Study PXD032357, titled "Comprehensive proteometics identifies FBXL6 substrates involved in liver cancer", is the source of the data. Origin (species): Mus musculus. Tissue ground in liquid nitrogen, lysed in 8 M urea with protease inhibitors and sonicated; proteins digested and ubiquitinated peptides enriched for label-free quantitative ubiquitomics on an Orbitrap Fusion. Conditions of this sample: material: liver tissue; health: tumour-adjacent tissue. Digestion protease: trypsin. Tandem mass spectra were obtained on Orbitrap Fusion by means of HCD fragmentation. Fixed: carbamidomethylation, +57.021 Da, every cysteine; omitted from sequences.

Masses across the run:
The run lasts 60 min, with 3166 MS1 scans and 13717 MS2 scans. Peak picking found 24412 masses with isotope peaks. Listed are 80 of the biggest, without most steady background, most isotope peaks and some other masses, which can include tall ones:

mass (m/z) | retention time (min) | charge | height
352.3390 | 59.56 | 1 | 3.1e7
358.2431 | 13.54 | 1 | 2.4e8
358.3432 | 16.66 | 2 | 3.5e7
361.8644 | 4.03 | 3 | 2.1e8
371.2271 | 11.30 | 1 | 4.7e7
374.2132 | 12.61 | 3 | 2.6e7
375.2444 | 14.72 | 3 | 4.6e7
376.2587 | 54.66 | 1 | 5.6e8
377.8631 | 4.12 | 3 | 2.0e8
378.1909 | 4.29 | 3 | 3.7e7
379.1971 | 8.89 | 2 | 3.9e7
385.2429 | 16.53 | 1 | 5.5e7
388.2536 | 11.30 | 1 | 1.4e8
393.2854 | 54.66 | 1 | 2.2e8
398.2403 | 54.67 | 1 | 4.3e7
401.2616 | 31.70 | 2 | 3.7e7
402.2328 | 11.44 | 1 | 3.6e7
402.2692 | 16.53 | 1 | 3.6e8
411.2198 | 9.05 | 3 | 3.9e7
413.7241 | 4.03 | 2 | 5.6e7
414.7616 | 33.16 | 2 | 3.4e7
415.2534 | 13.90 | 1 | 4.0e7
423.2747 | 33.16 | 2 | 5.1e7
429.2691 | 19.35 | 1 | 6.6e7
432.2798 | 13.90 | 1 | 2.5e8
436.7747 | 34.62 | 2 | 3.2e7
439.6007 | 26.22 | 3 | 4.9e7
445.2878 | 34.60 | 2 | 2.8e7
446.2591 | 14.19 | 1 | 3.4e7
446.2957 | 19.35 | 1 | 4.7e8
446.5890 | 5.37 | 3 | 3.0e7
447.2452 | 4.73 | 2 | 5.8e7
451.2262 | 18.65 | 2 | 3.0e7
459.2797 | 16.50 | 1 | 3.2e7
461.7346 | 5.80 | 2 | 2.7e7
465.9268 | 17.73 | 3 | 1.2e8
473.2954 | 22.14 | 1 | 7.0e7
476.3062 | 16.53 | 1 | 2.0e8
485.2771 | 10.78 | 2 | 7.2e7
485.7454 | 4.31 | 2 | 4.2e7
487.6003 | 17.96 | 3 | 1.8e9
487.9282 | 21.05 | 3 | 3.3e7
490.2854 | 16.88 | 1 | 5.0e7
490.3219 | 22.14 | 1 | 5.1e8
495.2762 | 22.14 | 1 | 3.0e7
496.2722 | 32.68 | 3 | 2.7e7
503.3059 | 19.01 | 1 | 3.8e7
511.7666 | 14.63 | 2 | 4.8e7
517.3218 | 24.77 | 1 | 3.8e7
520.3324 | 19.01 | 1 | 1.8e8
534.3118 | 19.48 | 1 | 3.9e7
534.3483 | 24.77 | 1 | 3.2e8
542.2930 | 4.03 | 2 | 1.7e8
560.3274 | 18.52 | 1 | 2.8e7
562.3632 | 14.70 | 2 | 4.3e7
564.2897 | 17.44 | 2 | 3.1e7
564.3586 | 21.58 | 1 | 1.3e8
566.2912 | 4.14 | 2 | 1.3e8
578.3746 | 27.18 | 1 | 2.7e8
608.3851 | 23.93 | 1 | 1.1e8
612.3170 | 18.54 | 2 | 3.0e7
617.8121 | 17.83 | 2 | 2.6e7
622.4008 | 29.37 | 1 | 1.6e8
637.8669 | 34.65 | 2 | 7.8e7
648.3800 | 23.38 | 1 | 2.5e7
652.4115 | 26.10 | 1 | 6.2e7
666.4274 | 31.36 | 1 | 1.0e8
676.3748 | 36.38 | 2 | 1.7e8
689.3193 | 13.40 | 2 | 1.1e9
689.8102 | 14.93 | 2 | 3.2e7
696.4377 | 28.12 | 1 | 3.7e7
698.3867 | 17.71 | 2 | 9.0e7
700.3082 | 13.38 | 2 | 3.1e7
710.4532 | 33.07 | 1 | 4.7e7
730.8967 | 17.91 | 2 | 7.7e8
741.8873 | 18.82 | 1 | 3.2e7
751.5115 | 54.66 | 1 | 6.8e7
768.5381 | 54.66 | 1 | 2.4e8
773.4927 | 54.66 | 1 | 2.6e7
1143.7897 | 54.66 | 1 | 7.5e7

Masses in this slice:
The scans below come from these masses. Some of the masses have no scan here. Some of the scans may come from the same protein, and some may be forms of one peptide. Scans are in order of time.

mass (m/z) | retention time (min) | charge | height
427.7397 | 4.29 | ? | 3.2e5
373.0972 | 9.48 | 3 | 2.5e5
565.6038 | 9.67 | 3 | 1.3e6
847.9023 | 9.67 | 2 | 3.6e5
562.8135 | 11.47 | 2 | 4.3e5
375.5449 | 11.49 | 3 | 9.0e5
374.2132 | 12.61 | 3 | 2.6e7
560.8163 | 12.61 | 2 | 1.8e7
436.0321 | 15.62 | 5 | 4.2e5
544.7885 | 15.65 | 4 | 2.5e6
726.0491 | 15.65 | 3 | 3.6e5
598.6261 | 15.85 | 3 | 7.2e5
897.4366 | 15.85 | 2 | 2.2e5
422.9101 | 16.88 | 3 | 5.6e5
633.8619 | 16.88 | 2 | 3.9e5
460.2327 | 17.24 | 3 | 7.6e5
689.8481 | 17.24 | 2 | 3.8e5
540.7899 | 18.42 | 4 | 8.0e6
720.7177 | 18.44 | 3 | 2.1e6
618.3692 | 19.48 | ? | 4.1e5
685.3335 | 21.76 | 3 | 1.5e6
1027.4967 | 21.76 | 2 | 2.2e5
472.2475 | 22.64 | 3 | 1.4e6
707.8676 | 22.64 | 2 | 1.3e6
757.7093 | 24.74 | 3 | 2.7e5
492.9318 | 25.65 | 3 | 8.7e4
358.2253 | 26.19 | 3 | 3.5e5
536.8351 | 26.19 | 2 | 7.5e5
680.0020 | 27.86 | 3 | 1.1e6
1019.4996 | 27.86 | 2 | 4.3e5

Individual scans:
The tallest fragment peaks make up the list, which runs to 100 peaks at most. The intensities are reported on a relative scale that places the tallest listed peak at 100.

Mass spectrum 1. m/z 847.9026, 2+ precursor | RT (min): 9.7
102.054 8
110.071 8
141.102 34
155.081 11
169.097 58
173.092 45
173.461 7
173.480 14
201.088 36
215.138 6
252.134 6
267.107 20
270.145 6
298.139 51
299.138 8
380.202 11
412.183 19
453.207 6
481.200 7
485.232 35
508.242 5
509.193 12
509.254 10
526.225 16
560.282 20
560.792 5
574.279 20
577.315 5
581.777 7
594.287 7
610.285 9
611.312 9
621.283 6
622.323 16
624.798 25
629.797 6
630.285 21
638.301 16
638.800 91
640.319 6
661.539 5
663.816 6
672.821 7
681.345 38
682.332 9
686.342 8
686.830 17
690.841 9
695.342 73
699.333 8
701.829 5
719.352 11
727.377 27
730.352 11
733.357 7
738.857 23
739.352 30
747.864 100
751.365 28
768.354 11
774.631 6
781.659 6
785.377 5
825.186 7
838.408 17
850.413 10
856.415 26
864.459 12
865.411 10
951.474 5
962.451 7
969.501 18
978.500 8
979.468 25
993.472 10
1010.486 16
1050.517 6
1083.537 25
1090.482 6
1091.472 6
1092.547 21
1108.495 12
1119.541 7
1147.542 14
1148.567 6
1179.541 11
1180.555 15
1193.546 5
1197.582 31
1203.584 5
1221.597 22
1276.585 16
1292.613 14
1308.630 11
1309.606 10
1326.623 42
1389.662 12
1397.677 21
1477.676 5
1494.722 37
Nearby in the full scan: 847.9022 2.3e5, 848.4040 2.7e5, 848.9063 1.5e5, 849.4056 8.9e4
Fragment matches:
* 102.05 = imm(E)
* 110.07 = imm(H)
* 173.09 = a2
* 201.09 = b2
* 270.15 = a3
* 298.14 = b3
* 412.18 = int(PAEN)
* 485.23 = y4
* 526.23 = int(PAENN)
* 663.82 = y10 2+
* 699.33 = y11 2+
* 727.38 = y5
* 738.86 = y12-H2O 2+
* 739.35 = y12-NH3 2+
* 747.86 = y12 2+
* 838.41 = y6-H2O
* 856.42 = y6
* 951.47 = y7-H2O
* 969.50 = y7
* 1083.54 = y8
* 1180.56 = y9-NH3
* 1193.55 = b10-NH3
* 1197.58 = y9
* 1308.63 = y10-H2O
* 1309.61 = y10-NH3
* 1326.62 = y10
* 1397.68 = y11
* 1477.68 = y12-NH3
* 1494.72 = y12
Proposed sequence: AEPAENNLEK[GG]HELS, confident

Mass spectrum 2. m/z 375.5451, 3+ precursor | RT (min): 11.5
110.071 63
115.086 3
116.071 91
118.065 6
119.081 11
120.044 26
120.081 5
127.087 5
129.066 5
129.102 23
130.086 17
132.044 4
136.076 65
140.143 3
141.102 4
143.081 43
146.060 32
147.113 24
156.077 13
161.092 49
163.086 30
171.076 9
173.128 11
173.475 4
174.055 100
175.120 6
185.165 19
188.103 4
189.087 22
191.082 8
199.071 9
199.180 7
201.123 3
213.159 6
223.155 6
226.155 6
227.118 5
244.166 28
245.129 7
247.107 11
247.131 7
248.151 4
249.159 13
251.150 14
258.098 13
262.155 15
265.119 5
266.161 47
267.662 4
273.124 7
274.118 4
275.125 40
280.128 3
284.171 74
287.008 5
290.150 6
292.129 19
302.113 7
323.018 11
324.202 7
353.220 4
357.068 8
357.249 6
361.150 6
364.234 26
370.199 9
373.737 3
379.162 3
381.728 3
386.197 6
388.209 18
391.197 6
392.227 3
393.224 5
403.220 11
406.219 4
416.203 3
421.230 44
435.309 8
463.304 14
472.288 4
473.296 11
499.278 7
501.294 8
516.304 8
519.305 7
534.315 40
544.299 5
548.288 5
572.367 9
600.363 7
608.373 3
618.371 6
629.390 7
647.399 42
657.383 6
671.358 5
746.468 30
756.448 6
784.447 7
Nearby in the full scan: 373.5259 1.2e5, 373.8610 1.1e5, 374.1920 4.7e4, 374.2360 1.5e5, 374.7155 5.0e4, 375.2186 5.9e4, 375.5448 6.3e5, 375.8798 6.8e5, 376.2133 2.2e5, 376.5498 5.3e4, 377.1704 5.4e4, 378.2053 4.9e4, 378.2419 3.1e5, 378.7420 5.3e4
Fragment matches:
* 110.07 = imm(H)
* 129.10 = y1-H2O
* 130.09 = y1-NH3
* 147.11 = y1
* 161.09 = a2
* 171.08 = b2-H2O
* 189.09 = b2
* 266.16 = y2-H2O
* 267.66 = y4 2+
* 284.17 = y2
* 324.20 = y5 2+
* 361.15 = b3-H2O
* 364.23 = int(ILH)
* 373.74 = y6 2+
* 379.16 = b3
* 388.21 = int(LHH)
* 391.20 = int(TW[Trp->Kynurenin]V)
* 403.22 = y3-H2O
* 421.23 = y3
* 463.30 = int(VILH)
* 501.29 = int(ILHH)
* 516.30 = y4-H2O
* 534.32 = y4
* 647.40 = y5
* 746.47 = y6
Proposed sequence: STW[Trp->Kynurenin]VILHHK, fairly confident

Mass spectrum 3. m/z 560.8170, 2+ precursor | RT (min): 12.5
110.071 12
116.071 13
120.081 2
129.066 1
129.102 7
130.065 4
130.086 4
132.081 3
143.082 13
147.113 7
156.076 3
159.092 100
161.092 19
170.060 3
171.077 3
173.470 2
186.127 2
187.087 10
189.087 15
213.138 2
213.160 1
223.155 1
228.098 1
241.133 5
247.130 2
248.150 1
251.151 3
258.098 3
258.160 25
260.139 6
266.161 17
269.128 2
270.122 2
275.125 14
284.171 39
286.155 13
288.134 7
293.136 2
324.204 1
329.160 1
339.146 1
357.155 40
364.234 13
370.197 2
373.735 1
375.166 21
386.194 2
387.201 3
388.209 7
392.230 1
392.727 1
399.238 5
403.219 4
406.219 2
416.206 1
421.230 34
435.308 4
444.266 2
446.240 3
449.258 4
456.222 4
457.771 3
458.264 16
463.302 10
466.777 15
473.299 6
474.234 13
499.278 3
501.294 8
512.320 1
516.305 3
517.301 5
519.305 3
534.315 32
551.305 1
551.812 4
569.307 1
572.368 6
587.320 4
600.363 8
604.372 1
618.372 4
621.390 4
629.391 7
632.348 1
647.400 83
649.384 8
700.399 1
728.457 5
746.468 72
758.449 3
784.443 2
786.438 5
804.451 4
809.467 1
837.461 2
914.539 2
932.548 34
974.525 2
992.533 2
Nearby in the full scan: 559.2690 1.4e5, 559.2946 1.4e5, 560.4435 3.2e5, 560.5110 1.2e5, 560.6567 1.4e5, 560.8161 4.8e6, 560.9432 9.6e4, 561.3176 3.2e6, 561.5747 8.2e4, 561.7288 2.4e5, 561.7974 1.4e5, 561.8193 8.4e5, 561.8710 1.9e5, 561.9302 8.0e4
Against scan 2, this peptide measures about 3.99 Da lighter. Recurring here: scan 2's y1, y2, y3, y4, y5, y5 2+, y6 and y6 2+. Moved by the same mass: scan 2's b3 to 375.17.
Fragment matches:
* 110.07 = imm(H)
* 129.10 = y1-H2O
* 130.09 = y1-NH3
* 147.11 = y1
* 159.09 = imm(W)
* 161.09 = a2
* 171.08 = b2-H2O
* 189.09 = b2
* 213.16 = int(VI)
* 223.16 = int(LH-CO)
* 247.13 = int(HH-CO)
* 251.15 = int(LH)
* 258.16 = int(WV-CO)
* 260.14 = int(TW-CO)
* 266.16 = y2-H2O
* 270.12 = int(TW-H2O)
* 275.13 = int(HH)
* 284.17 = y2
* 286.16 = int(WV)
* 288.13 = int(TW)
* 324.20 = y5 2+
* 357.16 = b3-H2O
* 364.23 = int(ILH)
* 373.74 = y6 2+
* 375.17 = b3
* 387.20 = int(TWV)
* 388.21 = int(LHH)
* 399.24 = int(WVI)
* 403.22 = y3-H2O
* 421.23 = y3
* 446.24 = a4
* 456.22 = b4-H2O
* 458.26 = y7-NH3 2+
* 463.30 = int(VILH)
* 466.78 = y7 2+
* 474.23 = b4
* 501.29 = int(ILHH)
* 512.32 = int(WVIL)
* 516.31 = y4-H2O
* 517.30 = y8 2+
* 534.32 = y4
* 551.81 = precursor-H2O 2+
* 569.31 = b5-H2O
* 587.32 = b5
* 647.40 = y5
* 700.40 = b6
* 746.47 = y6
* 809.47 = a7
* 837.46 = b7
* 932.55 = y7
* 974.53 = b8
Proposed sequence: STWVILHHK, confident

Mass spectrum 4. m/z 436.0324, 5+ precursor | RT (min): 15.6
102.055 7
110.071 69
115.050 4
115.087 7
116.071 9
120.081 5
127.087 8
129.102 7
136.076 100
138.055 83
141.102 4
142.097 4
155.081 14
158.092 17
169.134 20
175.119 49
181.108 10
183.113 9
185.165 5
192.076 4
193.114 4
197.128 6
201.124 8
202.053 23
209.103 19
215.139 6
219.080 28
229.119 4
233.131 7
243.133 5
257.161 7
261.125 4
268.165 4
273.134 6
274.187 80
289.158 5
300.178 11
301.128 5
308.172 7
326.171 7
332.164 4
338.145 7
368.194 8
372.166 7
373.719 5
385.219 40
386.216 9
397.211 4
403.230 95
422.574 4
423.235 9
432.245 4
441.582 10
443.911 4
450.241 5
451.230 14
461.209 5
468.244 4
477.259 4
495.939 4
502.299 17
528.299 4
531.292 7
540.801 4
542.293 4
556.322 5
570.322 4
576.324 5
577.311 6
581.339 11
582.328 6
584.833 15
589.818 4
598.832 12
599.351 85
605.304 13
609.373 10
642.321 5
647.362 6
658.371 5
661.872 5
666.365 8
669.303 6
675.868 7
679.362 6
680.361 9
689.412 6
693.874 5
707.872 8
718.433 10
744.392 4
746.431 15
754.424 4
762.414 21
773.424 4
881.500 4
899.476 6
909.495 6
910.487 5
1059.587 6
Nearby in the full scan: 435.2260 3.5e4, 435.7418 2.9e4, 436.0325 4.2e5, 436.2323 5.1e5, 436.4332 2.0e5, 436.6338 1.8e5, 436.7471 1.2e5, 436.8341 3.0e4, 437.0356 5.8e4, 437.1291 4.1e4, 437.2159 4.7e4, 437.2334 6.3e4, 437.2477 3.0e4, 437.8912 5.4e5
Fragment matches:
* 102.06 = imm(E)
* 110.07 = imm(H)
* 136.08 = imm(Y)
* 155.08 = b2-CH4SO
* 158.09 = y1-NH3
* 169.13 = int(PV-CO)
* 175.12 = y1
* 181.11 = int(AH-CO)
* 193.11 = y3-H2O 2+
* 197.13 = int(PV)
* 201.12 = int(VE-CO)
* 209.10 = int(AH)
* 215.14 = int(LE-CO)
* 219.08 = b2
* 229.12 = int(VE)
* 233.13 = int(M[Oxidation]L-CO)
* 243.13 = int(LE)
* 257.16 = y2-NH3
* 261.13 = int(M[Oxidation]L)
* 268.17 = b3-CH4SO
* 273.13 = int(HY-CO)
* 274.19 = y2
* 300.18 = y5 2+
* 301.13 = int(HY)
* 308.17 = int(VAH)
* 326.17 = int(PVE)
* 332.16 = b3
* 338.15 = int(EAH)
* 372.17 = int(AHY)
* 385.22 = y3-H2O
* 397.21 = b4-CH4SO
* 403.23 = y3
* 423.24 = precursor-CH4SO 5+
* 450.24 = y7 2+
* 451.23 = int(LEAH)
* 461.21 = b4
* 468.24 = b5-CH4SO
* 477.26 = int(HPK[GG])
* 502.30 = y4
* 576.32 = int(HPK[GG]V)
* 581.34 = y5-H2O
* 582.33 = y5-NH3
* 584.83 = y10 2+
* 599.35 = y5
* 605.30 = b6-CH4SO
* 609.37 = int(PK[GG]VVA)
* 669.30 = b6
* 707.87 = b12 2+
* 746.43 = int(PK[GG]VVAH)
* 754.42 = y12 2+
* 762.41 = y6
* 899.48 = y7
Proposed sequence: AM[Oxidation]LEAHPK[GG]VVAHYPVEVR, confident

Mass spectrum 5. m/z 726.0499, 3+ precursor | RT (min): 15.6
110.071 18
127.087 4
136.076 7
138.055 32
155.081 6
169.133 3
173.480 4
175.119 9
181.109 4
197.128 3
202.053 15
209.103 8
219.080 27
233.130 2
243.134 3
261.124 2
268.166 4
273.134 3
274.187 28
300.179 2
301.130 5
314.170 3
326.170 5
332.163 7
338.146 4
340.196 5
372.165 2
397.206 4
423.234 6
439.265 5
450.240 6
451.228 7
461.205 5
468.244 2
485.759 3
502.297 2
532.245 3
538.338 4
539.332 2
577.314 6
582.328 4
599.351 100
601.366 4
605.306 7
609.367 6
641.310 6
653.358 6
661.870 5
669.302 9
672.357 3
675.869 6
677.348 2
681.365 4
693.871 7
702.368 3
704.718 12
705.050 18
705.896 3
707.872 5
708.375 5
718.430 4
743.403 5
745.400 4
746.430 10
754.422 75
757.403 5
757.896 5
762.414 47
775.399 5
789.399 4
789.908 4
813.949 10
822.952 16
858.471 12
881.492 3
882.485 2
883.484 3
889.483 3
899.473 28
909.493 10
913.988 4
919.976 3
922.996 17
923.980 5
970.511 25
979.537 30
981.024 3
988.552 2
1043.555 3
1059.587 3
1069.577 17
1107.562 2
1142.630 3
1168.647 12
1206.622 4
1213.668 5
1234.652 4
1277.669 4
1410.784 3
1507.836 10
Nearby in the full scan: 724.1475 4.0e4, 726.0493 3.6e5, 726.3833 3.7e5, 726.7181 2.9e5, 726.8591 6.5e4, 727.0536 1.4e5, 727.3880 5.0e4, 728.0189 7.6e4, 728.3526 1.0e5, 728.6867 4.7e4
Same neutral mass as scan 4, in a different charge state and at about the same time. Shared peaks include that scan's y2, y4, y5, y5 2+, y6, y7, y7 2+ and y12 2+.
Fragment matches:
* 110.07 = imm(H)
* 136.08 = imm(Y)
* 155.08 = b2-CH4SO
* 169.13 = int(PV-CO)
* 175.12 = y1
* 181.11 = int(AH-CO)
* 197.13 = int(PV)
* 209.10 = int(AH)
* 219.08 = b2
* 233.13 = int(M[Oxidation]L-CO)
* 243.13 = int(LE)
* 261.12 = int(M[Oxidation]L)
* 268.17 = b3-CH4SO
* 273.13 = int(HY-CO)
* 274.19 = y2
* 300.18 = y5 2+
* 301.13 = int(HY)
* 314.17 = int(LEA)
* 326.17 = int(PVE)
* 332.16 = b3
* 338.15 = int(EAH)
* 340.20 = int(PK[GG])
* 372.17 = int(AHY)
* 397.21 = b4-CH4SO
* 439.27 = int(PK[GG]V)
* 450.24 = y7 2+
* 451.23 = int(LEAH)
* 461.21 = b4
* 468.24 = b5-CH4SO
* 485.76 = y8 2+
* 502.30 = y4
* 532.25 = b5
* 538.34 = int(PK[GG]VV)
* 582.33 = y5-NH3
* 599.35 = y5
* 605.31 = b6-CH4SO
* 609.37 = int(PK[GG]VVA)
* 641.31 = a6
* 653.36 = y16 3+
* 669.30 = b6
* 702.37 = y17 3+
* 704.72 = precursor-CH4SO 3+
* 705.05 = precursor-CH4SO 3+ M+1
* 705.90 = y11 2+
* 707.87 = b12 2+
* 708.38 = b12 2+ M+1
* 746.43 = int(PK[GG]VVAH)
* 754.42 = y12 2+
* 762.41 = y6
* 789.40 = b13 2+
* 789.91 = b13 2+ M+1
* 813.95 = y13-H2O 2+
* 822.95 = y13 2+
* 858.47 = y14 2+
* 899.47 = y7
* 913.99 = y15-H2O 2+
* 923.00 = y15 2+
* 970.51 = y8
* 979.54 = y16 2+
* 1069.58 = y9
* 1107.56 = b9
* 1142.63 = b10-CH4SO
* 1168.65 = y10
* 1206.62 = b10
* 1213.67 = b11-CH4SO
* 1277.67 = b11
* 1410.78 = y11
* 1507.84 = y12
Proposed sequence: AM[Oxidation]LEAHPK[GG]VVAHYPVEVR, confident

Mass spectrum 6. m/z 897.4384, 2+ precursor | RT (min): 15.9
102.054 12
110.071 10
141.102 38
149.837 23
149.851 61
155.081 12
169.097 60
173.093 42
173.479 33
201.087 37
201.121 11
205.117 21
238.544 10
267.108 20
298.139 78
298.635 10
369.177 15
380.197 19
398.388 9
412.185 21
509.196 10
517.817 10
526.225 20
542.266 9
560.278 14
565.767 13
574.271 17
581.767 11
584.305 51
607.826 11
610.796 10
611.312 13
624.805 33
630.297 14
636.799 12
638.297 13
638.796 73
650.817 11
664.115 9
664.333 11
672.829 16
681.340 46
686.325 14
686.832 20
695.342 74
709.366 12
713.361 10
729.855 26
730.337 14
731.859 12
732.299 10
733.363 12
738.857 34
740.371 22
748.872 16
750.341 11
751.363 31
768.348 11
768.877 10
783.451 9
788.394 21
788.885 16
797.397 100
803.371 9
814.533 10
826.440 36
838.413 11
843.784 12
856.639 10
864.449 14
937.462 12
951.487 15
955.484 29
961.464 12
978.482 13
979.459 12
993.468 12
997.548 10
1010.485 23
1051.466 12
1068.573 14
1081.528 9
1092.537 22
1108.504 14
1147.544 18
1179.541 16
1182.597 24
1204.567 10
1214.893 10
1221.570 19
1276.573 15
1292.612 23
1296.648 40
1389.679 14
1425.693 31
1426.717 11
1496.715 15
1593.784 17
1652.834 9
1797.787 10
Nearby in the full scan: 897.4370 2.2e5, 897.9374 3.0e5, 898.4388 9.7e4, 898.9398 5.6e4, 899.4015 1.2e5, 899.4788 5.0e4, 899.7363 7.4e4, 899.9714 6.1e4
Relative to scan 1, this peptide measures about 99.07 Da heavier. Recurring here: scan 1's b2 and b3. Shifted by that mass: that scan's y4 to 584.31 (y5 here), y5 to 826.44 (y6 here), y6 to 955.48 (y7 here), y7 to 1068.57 (y8 here), y8 to 1182.60 (y9 here).
Fragment matches:
* 102.05 = imm(E)
* 110.07 = imm(H)
* 173.09 = a2
* 201.09 = b2
* 205.12 = y2
* 298.14 = b3
* 369.18 = b4
* 412.19 = int(PAEN)
* 526.23 = int(PAENN)
* 584.31 = y5
* 713.36 = y11 2+
* 730.34 = b12-NH3 2+
* 748.87 = y12 2+
* 788.39 = y13-H2O 2+
* 788.89 = y13-NH3 2+
* 797.40 = y13 2+
* 826.44 = y6
* 937.46 = y7-H2O
* 955.48 = y7
* 1068.57 = y8
* 1182.60 = y9
* 1296.65 = y10
* 1425.69 = y11
* 1496.72 = y12
* 1593.78 = y13
Proposed sequence: AEPAENNLEK[GG]HELSV, confident

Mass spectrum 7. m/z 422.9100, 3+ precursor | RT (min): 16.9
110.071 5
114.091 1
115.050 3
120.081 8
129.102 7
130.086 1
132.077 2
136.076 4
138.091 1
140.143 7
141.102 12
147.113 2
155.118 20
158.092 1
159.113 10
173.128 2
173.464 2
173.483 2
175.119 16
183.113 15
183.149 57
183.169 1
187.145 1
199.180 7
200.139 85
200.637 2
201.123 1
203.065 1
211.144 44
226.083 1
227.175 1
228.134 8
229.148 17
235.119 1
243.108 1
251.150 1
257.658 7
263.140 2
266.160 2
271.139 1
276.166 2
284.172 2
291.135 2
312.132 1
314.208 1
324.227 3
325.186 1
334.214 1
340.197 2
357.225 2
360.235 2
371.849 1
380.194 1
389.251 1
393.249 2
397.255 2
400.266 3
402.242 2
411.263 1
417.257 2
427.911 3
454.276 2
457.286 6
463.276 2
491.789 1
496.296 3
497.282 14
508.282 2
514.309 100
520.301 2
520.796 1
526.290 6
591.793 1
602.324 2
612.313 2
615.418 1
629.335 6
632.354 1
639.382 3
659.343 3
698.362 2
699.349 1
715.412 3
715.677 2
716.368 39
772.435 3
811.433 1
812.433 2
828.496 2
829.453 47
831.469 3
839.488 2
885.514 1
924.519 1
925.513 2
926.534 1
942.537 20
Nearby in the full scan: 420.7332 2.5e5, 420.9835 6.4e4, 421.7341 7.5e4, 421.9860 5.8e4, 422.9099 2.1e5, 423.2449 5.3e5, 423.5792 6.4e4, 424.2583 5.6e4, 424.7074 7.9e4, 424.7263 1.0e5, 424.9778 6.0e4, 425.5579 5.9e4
Fragment matches:
* 158.09 = y1-NH3
* 173.13 = int(IS-CO)
* 175.12 = y1
* 183.11 = int(IS-H2O)
* 183.15 = int(IP-CO)
* 199.18 = int(LI-CO)
* 200.14 = a2
* 201.12 = int(IS)
* 203.07 = int(SD)
* 211.14 = int(IP)
* 227.18 = int(LI)
* 228.13 = b2
* 257.66 = y3 2+
* 314.21 = int(LIS)
* 324.23 = int(IPL)
* 325.19 = b3
* 340.20 = int(PK[GG])
* 411.26 = int(PLIS)
* 417.26 = y2
* 496.30 = y3-H2O
* 497.28 = y3-NH3
* 514.31 = y3
* 520.30 = y8 2+
* 526.29 = int(PLISD)
* 612.31 = y4-NH3
* 629.34 = y4
* 698.36 = y5-H2O
* 716.37 = y5
* 812.43 = y6-NH3
* 829.45 = y6
* 924.52 = y7-H2O
* 925.51 = y7-NH3
* 942.54 = y7
Proposed sequence: NIPLISDPK[GG]R, confident

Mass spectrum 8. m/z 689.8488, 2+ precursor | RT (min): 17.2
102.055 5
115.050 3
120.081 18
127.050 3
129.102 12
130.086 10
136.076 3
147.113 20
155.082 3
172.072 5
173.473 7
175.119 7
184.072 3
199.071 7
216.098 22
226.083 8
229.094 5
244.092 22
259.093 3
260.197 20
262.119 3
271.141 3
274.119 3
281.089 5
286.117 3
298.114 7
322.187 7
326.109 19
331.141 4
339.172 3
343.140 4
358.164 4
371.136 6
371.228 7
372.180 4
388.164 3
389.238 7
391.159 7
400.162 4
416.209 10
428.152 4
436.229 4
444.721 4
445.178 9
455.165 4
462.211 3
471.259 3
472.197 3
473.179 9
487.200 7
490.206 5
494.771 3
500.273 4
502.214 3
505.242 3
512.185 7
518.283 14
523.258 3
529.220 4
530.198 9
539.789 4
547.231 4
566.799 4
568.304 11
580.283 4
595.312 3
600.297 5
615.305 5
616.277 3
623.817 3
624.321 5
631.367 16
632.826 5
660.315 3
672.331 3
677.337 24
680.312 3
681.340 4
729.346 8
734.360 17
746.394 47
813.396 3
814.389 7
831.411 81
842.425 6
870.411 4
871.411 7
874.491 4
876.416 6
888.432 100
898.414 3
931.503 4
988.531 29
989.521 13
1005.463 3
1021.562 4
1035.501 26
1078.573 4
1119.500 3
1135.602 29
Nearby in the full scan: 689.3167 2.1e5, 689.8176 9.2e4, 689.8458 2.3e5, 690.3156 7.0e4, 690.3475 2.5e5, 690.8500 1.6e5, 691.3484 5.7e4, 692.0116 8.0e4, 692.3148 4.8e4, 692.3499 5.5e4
Fragment matches:
* 102.06 = imm(E)
* 120.08 = imm(F)
* 129.10 = y1-H2O
* 130.09 = y1-NH3
* 147.11 = y1
* 216.10 = a2
* 226.08 = b2-H2O
* 244.09 = b2
* 260.20 = y2
* 358.16 = int(DIE)
* 371.23 = y3-H2O
* 372.18 = int(IEE)
* 389.24 = y3
* 391.16 = b3
* 471.26 = int(K[GG]DI)
* 487.20 = int(DIEE)
* 494.77 = y7 2+
* 500.27 = y4-H2O
* 505.24 = int(FK[GG]D)
* 518.28 = y4
* 568.30 = y8 2+
* 600.30 = int(K[GG]DIE)
* 616.28 = b4-NH3
* 623.82 = y9-H2O 2+
* 631.37 = y5
* 632.83 = y9 2+
* 681.34 = precursor-NH3 2+
* 746.39 = y6
* 988.53 = y7
* 1119.50 = b8
* 1135.60 = y8
Proposed sequence: NEFK[GG]DIEEIK, confident
Apparently also in the isolation window: GGGGNFGPGPGSNFR (2+), giving b2 115.05, b3 172.07, y1 175.12, b4 229.09, y2 322.19, y3 436.23, b6 490.21, y5 580.28, y6 677.34, y7 734.36, y8 831.41, y9 888.43, y10 1035.50

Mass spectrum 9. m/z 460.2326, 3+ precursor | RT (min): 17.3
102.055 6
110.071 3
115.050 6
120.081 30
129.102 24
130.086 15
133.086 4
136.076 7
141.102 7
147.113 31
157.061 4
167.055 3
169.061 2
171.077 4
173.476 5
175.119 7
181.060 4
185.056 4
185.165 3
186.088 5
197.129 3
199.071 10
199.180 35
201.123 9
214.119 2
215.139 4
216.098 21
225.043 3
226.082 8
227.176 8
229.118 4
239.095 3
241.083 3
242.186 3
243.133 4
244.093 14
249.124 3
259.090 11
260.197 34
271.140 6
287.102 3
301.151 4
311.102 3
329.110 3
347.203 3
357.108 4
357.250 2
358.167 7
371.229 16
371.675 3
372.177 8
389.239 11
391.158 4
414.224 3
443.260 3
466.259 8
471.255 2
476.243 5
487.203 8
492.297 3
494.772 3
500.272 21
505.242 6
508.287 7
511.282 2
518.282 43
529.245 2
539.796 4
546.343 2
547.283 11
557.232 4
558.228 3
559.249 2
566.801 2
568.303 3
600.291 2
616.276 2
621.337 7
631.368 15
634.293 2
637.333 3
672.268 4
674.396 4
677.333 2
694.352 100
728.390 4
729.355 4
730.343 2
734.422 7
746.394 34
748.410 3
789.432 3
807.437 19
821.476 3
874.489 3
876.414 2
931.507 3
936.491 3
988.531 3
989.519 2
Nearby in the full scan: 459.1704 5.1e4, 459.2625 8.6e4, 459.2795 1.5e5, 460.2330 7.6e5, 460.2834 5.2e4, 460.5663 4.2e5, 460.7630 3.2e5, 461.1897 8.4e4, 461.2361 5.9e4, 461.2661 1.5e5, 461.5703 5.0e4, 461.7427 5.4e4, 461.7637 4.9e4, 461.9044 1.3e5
The same neutral mass as scan 8, at another charge and at about the same time. Recurring here: that scan's y2, y3, y4, y5, y6, y7, y7 2+ and y8 2+.
Fragment matches:
* 102.06 = imm(E)
* 120.08 = imm(F)
* 129.10 = y1-H2O
* 130.09 = y1-NH3
* 147.11 = y1
* 216.10 = a2
* 226.08 = b2-H2O
* 242.19 = y2-H2O
* 244.09 = b2
* 260.20 = y2
* 371.23 = y3-H2O
* 372.18 = int(IEE)
* 389.24 = y3
* 391.16 = b3
* 471.26 = int(K[GG]DI)
* 487.20 = int(DIEE)
* 494.77 = y7 2+
* 500.27 = y4-H2O
* 505.24 = int(FK[GG]D)
* 518.28 = y4
* 568.30 = y8 2+
* 616.28 = b4-NH3
* 631.37 = y5
* 728.39 = y6-H2O
* 746.39 = y6
* 988.53 = y7
Proposed sequence: NEFK[GG]DIEEIK, confident

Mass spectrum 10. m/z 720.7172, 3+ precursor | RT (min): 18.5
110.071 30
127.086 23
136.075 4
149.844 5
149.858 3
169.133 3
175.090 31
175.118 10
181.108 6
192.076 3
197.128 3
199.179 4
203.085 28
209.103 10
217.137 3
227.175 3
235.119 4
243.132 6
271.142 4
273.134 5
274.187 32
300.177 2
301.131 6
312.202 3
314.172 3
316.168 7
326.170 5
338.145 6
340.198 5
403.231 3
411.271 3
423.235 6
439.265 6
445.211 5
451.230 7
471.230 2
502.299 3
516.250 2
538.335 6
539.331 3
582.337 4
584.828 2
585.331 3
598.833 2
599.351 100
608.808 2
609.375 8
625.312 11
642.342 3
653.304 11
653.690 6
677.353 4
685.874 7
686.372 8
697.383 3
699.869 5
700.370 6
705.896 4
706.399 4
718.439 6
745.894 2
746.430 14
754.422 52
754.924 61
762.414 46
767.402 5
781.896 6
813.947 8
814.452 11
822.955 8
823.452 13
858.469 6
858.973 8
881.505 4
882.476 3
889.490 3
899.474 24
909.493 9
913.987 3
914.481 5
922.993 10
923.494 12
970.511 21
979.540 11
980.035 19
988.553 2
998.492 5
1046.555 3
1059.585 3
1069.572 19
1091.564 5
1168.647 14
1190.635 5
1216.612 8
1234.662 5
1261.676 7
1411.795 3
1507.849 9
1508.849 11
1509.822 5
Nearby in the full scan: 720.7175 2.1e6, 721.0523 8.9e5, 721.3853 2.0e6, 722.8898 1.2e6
Compared with scan 4, this peptide measures about 16.00 Da lighter. The peaks in common include scan 4's y3, y4, y5, y5 2+, y6, y7, y10 2+ and y12 2+. Moved by the same mass, divided by the ion's charge: that scan's b2 to 203.09, b3 to 316.17, b4 to 445.21, b6 to 653.30, b12 2+ to 699.87.
Fragment matches:
* 110.07 = imm(H)
* 136.08 = imm(Y)
* 169.13 = int(PV-CO)
* 175.09 = a2
* 175.12 = y1
* 181.11 = int(AH-CO)
* 197.13 = int(PV)
* 203.09 = b2
* 209.10 = int(AH)
* 235.12 = int(HP)
* 243.13 = int(LE)
* 273.13 = int(HY-CO)
* 274.19 = y2
* 300.18 = y5 2+
* 301.13 = int(HY)
* 312.20 = int(PK[GG]-CO)
* 314.17 = int(LEA)
* 316.17 = b3
* 326.17 = int(PVE)
* 338.15 = int(EAH)
* 340.20 = int(PK[GG])
* 403.23 = y3
* 439.27 = int(PK[GG]V)
* 445.21 = b4
* 451.23 = int(LEAH)
* 502.30 = y4
* 516.25 = b5
* 538.34 = int(PK[GG]VV)
* 584.83 = y10 2+
* 585.33 = y10 2+ M+1
* 599.35 = y5
* 609.38 = int(PK[GG]VVA)
* 625.31 = a6
* 653.30 = b6
* 697.38 = y11-NH3 2+
* 699.87 = b12 2+
* 700.37 = b12 2+ M+1
* 705.90 = y11 2+
* 706.40 = y11 2+ M+1
* 746.43 = int(PK[GG]VVAH)
* 754.42 = y12 2+
* 754.92 = y12 2+ M+1
* 762.41 = y6
* 813.95 = y13-H2O 2+
* 814.45 = y13-H2O 2+ M+1
* 822.96 = y13 2+
* 823.45 = y13 2+ M+1
* 858.47 = y14 2+
* 858.97 = y14 2+ M+1
* 899.47 = y7
* 913.99 = y15-H2O 2+
* 914.48 = y15-NH3 2+
* 922.99 = y15 2+
* 923.49 = y15 2+ M+1
* 970.51 = y8
* 979.54 = y16 2+
* 980.04 = y16 2+ M+1
* 1069.57 = y9
* 1091.56 = b9
* 1168.65 = y10
* 1190.64 = b10
* 1261.68 = b11
* 1507.85 = y12
* 1508.85 = y12 M+1
Proposed sequence: AMLEAHPK[GG]VVAHYPVEVR, confident

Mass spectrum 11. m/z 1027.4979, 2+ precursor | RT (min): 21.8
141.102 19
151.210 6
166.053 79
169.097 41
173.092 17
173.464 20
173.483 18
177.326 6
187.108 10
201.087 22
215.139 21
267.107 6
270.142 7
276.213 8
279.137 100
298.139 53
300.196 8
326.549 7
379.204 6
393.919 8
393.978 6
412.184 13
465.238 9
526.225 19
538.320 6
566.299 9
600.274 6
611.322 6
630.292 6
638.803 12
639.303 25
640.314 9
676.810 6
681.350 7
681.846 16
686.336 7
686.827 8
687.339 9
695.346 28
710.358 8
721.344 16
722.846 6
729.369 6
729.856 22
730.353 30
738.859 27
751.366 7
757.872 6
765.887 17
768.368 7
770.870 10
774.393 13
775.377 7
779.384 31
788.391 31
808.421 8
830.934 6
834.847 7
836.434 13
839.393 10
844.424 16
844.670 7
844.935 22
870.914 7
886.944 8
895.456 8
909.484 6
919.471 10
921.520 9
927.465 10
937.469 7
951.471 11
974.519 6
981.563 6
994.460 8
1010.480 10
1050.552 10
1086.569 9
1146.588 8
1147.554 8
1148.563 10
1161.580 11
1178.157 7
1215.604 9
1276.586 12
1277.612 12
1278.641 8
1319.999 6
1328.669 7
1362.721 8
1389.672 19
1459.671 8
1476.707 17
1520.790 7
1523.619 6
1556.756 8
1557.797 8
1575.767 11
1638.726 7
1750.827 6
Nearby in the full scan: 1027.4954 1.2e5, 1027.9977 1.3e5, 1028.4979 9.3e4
Relative to scan 6, this peptide measures about 260.12 Da heavier. Shared peaks include that scan's b2 and b3. Shifted by that mass, divided by the ion's charge: that scan's y2 to 465.24 (y4 here), y5 to 844.42 (y7 here), y6 to 1086.57 (y8 here), y7 to 1215.60 (y9 here), y13 2+ to 927.47 (y15 2+ here).
Fragment matches:
* 166.05 = y1
* 173.09 = a2
* 201.09 = b2
* 215.14 = y2-CH4SO
* 270.14 = a3
* 279.14 = y2
* 298.14 = b3
* 412.18 = int(PAEN)
* 465.24 = y4
* 526.23 = int(PAENN)
* 839.39 = b8
* 844.42 = y7
* 895.46 = y15-CH4SO 2+
* 927.47 = y15 2+
* 1086.57 = y8
* 1215.60 = y9
Proposed sequence: AEPAENNLEK[GG]HELSVIM[Oxidation], confident

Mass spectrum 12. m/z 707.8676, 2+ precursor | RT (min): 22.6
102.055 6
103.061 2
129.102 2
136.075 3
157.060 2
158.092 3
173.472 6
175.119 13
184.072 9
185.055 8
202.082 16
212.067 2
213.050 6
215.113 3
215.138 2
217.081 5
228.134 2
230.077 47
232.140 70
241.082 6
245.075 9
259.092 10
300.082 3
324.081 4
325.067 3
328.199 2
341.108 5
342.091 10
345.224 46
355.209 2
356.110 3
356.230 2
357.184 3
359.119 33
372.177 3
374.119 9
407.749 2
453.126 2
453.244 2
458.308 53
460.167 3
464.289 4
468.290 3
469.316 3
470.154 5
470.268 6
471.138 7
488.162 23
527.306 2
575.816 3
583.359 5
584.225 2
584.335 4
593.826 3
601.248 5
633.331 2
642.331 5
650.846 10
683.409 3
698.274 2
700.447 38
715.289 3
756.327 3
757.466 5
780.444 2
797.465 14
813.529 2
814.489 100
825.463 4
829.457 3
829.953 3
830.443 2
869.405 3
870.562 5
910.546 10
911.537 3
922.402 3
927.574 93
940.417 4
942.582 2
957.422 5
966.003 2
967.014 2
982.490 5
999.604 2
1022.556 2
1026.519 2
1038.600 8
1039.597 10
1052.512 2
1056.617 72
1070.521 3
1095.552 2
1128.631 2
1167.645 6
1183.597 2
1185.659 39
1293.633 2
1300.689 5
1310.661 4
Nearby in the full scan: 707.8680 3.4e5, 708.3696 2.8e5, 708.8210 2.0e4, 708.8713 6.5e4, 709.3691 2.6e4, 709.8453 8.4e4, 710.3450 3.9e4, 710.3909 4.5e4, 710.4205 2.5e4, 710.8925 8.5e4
Fragment matches:
* 102.06 = imm(E)
* 158.09 = y1-NH3
* 175.12 = y1
* 202.08 = a2
* 212.07 = b2-H2O
* 213.05 = b2-NH3
* 215.11 = y2-NH3
* 217.08 = int(DE-CO)
* 228.13 = int(LN)
* 230.08 = b2
* 232.14 = y2
* 241.08 = int(EE-H2O)
* 245.08 = int(DE)
* 259.09 = int(EE)
* 328.20 = y3-NH3
* 341.11 = b3-H2O
* 342.09 = b3-NH3
* 345.22 = y3
* 356.11 = int(DEE-H2O)
* 356.23 = int(K[GG]L)
* 359.12 = b3
* 372.18 = int(EEL)
* 374.12 = int(DEE)
* 407.75 = y6 2+
* 458.31 = y4
* 460.17 = a4
* 464.29 = y7 2+
* 469.32 = int(K[GG]LL)
* 470.15 = b4-H2O
* 471.14 = b4-NH3
* 488.16 = b4
* 583.36 = int(LNK[GG]L)
* 584.23 = b5-NH3
* 601.25 = b5
* 642.33 = y10-NH3 2+
* 650.85 = y10 2+
* 700.45 = y5
* 715.29 = b6
* 797.47 = y6-NH3
* 814.49 = y6
* 910.55 = y7-NH3
* 927.57 = y7
* 957.42 = b7
* 1038.60 = y8-H2O
* 1039.60 = y8-NH3
* 1056.62 = y8
* 1070.52 = b8
* 1167.65 = y9-H2O
* 1183.60 = b9
* 1185.66 = y9
* 1300.69 = y10
Proposed sequence: NDEELNK[GG]LLGR, confident

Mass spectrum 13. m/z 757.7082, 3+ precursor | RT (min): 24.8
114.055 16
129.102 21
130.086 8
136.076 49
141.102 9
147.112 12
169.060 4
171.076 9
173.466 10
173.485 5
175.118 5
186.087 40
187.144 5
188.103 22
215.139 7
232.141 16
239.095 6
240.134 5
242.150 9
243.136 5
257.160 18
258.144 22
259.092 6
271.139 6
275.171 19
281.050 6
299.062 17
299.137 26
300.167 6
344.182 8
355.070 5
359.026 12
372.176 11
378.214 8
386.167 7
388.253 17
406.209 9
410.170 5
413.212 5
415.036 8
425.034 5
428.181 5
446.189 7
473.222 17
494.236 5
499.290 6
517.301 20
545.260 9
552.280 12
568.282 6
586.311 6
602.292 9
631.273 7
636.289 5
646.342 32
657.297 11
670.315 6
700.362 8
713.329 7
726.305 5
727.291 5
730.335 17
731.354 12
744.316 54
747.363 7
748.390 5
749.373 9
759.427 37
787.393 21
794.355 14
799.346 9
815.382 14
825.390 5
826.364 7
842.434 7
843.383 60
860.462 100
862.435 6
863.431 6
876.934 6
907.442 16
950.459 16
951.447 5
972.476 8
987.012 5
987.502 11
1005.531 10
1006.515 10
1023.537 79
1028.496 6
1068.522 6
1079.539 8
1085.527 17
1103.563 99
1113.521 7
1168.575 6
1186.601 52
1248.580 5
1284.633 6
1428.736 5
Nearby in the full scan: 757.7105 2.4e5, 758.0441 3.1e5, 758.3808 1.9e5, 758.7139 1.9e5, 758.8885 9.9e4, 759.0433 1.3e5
Fragment matches:
* 114.06 = b1
* 129.10 = y1-H2O
* 130.09 = y1-NH3
* 136.08 = imm(Y)
* 147.11 = y1
* 171.08 = b2
* 186.09 = int(GQ)
* 187.14 = int(TL-CO)
* 215.14 = int(TL)
* 242.15 = int(IQ)
* 243.14 = int(LE)
* 257.16 = y2-H2O
* 258.14 = y2-NH3
* 259.09 = int(EE)
* 271.14 = a3
* 275.17 = y2
* 299.14 = b3
* 344.18 = int(TLE)
* 372.18 = int(LEE)
* 378.21 = int(K[GG]Y-CO)
* 386.17 = b4
* 388.25 = y3
* 406.21 = int(K[GG]Y)
* 410.17 = int(YYT-H2O)
* 428.18 = int(YYT)
* 446.19 = int(SDKD)
* 473.22 = int(TLEE)
* 499.29 = y4-H2O
* 517.30 = y4
* 646.34 = y5
* 726.31 = b7-H2O
* 727.29 = b7-NH3
* 744.32 = b7
* 759.43 = y6
* 826.36 = b8-NH3
* 843.38 = b8
* 860.46 = y7
* 987.01 = y15 2+
* 1005.53 = y8-H2O
* 1006.52 = y8-NH3
* 1023.54 = y8
* 1079.54 = y17 2+
* 1085.53 = b9
* 1168.58 = y9-H2O
* 1186.60 = y9
* 1248.58 = b10
* 1428.74 = y10
Proposed sequence: [Acetyl]-AGQSDKDVK[GG]YYTLEEIQK, confident

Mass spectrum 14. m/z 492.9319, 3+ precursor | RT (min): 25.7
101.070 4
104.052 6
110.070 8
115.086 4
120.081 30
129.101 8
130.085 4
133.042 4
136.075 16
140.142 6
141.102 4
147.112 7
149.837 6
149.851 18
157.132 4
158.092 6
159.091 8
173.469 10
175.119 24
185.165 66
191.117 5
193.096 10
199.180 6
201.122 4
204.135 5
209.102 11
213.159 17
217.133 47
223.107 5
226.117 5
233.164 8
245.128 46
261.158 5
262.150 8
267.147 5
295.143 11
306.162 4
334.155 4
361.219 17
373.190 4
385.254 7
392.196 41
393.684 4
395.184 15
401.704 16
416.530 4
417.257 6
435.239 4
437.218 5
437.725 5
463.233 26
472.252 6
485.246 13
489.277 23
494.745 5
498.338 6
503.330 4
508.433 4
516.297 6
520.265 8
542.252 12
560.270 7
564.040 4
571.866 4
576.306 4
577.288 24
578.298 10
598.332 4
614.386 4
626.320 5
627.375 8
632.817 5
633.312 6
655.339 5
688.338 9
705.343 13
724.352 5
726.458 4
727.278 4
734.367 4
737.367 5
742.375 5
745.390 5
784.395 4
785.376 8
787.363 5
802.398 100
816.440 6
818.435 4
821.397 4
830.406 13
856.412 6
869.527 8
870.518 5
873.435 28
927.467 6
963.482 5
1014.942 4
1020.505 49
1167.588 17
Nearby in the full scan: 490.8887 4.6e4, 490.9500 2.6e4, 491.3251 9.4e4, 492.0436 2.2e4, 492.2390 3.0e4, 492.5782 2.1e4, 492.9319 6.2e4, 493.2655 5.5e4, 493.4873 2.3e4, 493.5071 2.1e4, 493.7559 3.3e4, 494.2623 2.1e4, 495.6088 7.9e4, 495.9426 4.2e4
Fragment matches:
* 101.07 = imm(Q)
* 120.08 = imm(F)
* 133.04 = imm(C(cam))
* 158.09 = y1-NH3
* 175.12 = y1
* 185.17 = a2
* 213.16 = b2
* 392.20 = int(PFF)
* 401.70 = y5 2+
* 417.26 = y2
* 437.22 = y6 2+
* 463.23 = int(PFFA)
* 577.29 = y3
* 632.82 = y9 2+
* 705.34 = y4
* 785.38 = y5-NH3
* 802.40 = y5
* 856.41 = y6-NH3
* 873.44 = y6
* 1020.51 = y7
Proposed sequence: VIPFFAPQCK[GG]R, confident

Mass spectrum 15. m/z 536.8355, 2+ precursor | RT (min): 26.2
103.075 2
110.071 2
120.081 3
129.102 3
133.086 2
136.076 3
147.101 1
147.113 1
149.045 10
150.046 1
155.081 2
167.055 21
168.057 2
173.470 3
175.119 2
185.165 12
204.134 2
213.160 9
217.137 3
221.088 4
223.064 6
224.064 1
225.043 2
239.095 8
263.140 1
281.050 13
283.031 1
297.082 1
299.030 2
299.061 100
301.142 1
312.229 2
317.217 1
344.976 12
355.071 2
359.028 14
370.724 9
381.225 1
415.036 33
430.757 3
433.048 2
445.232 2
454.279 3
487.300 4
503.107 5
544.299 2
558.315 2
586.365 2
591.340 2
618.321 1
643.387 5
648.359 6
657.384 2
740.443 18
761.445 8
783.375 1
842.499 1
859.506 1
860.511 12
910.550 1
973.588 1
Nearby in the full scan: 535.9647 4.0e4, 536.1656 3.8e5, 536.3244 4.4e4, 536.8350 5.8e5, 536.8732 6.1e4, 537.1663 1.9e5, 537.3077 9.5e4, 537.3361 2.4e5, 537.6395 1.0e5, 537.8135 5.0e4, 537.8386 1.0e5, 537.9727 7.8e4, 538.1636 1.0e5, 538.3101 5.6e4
Fragment matches:
* 110.07 = imm(H)
* 129.10 = y1-H2O
* 147.11 = y1
* 185.17 = a2
* 204.13 = y2
* 213.16 = b2
* 312.23 = b3
* 317.22 = y3
* 381.23 = y7 2+
* 430.76 = y8 2+
* 454.28 = y4
* 487.30 = y9 2+
* 591.34 = y5
* 648.36 = y6
* 761.45 = y7
* 860.51 = y8
* 973.59 = y9
Proposed sequence: VIVLGHHLGK, confident

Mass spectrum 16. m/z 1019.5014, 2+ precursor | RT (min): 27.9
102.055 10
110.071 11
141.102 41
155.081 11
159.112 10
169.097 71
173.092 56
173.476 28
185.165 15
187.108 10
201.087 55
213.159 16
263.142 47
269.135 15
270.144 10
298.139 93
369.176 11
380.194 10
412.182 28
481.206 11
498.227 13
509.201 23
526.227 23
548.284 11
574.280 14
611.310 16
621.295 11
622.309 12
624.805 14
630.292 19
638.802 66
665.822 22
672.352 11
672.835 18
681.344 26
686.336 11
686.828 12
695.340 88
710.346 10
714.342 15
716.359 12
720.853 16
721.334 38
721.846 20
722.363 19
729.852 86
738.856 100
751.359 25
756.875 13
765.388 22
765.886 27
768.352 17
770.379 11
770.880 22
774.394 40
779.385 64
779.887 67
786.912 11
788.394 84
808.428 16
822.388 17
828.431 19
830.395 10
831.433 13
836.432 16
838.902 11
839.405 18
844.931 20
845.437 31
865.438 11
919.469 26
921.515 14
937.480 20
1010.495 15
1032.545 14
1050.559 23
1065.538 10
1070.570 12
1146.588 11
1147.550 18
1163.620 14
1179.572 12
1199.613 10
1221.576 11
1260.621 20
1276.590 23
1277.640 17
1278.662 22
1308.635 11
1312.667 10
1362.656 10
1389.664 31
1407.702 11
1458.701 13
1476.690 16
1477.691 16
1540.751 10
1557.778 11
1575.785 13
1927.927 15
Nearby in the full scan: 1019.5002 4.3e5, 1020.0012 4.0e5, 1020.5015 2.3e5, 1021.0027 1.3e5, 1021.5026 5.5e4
Against scan 11, this peptide measures about 15.99 Da lighter. Shared peaks include scan 11's b2, b3 and b8. Moved by the same mass, divided by the ion's charge: that scan's y2 to 263.14, y7 to 828.43, y8 to 1070.57, y9 to 1199.61, y15 2+ to 919.47.
Fragment matches:
* 102.06 = imm(E)
* 110.07 = imm(H)
* 173.09 = a2
* 201.09 = b2
* 263.14 = y2
* 270.14 = a3
* 298.14 = b3
* 369.18 = b4
* 380.19 = int(HEL)
* 412.18 = int(PAEN)
* 498.23 = b5
* 526.23 = int(PAENN)
* 770.88 = y12 2+
* 828.43 = y7
* 830.40 = b14-NH3 2+
* 838.90 = b14 2+
* 839.41 = b8
* 919.47 = y15 2+
* 1010.50 = precursor-H2O 2+
* 1070.57 = y8
* 1199.61 = y9
* 1312.67 = y10
* 1476.69 = b12
* 1477.69 = b12 M+1
* 1540.75 = y12
Proposed sequence: AEPAENNLEK[GG]HELSVIM, confident

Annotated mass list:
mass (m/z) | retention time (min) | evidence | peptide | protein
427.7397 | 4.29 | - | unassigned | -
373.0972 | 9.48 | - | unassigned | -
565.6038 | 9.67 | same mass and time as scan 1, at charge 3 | AEPAENNLEK[GG]HELS | Aqp9
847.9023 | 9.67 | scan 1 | AEPAENNLEK[GG]HELS | Aqp9
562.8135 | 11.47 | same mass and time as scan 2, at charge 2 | STW[Trp->Kynurenin]VILHHK | Cyb5a
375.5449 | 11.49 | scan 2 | STW[Trp->Kynurenin]VILHHK | Cyb5a
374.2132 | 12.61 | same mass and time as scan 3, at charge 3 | STWVILHHK | Cyb5a
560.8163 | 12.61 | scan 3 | STWVILHHK | Cyb5a
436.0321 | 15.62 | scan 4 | AM[Oxidation]LEAHPK[GG]VVAHYPVEVR | Gulo
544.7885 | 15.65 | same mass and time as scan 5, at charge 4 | AM[Oxidation]LEAHPK[GG]VVAHYPVEVR | Gulo
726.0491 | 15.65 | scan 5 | AM[Oxidation]LEAHPK[GG]VVAHYPVEVR | Gulo
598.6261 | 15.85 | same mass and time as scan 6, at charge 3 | AEPAENNLEK[GG]HELSV | Aqp9
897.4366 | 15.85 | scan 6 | AEPAENNLEK[GG]HELSV | Aqp9
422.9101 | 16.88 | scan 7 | NIPLISDPK[GG]R | Prdx1
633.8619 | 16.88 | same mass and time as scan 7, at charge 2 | NIPLISDPK[GG]R | Prdx1
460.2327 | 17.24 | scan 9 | NEFK[GG]DIEEIK | Gjb2
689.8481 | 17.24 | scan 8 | NEFK[GG]DIEEIK | Gjb2
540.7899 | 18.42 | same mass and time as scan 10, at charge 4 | AMLEAHPK[GG]VVAHYPVEVR | Gulo
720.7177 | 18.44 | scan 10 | AMLEAHPK[GG]VVAHYPVEVR | Gulo
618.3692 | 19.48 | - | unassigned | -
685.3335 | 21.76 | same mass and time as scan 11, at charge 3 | AEPAENNLEK[GG]HELSVIM[Oxidation] | Aqp9
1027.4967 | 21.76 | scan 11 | AEPAENNLEK[GG]HELSVIM[Oxidation] | Aqp9
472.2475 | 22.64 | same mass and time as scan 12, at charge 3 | NDEELNK[GG]LLGR | Hist1h2af (or a close relative)
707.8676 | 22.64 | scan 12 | NDEELNK[GG]LLGR | Hist1h2af (or a close relative)
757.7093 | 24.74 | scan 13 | [Acetyl]-AGQSDKDVK[GG]YYTLEEIQK | Cyb5a
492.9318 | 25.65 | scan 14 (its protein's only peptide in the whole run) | VIPFFAPQCK[GG]R | Adh4 (rests on one peptide)
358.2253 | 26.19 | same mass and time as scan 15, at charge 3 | VIVLGHHLGK | Hbb-bs (or a close relative)
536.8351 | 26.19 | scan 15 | VIVLGHHLGK | Hbb-bs (or a close relative)
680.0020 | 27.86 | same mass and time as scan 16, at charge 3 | AEPAENNLEK[GG]HELSVIM | Aqp9
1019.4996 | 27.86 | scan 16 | AEPAENNLEK[GG]HELSVIM | Aqp9

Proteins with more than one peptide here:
- Scans 1, 6, 11 and 16: 3 peptides of Aquaporin-9 (Aqp9, Q9JJJ3). These scans cover residues 279-295 of its 295 residues.
- Scans 2, 3 and 13: 2 peptides of Cytochrome b5 (Cyb5a, P56395). These scans cover residues 2-19 and 25-33 of its 134 residues.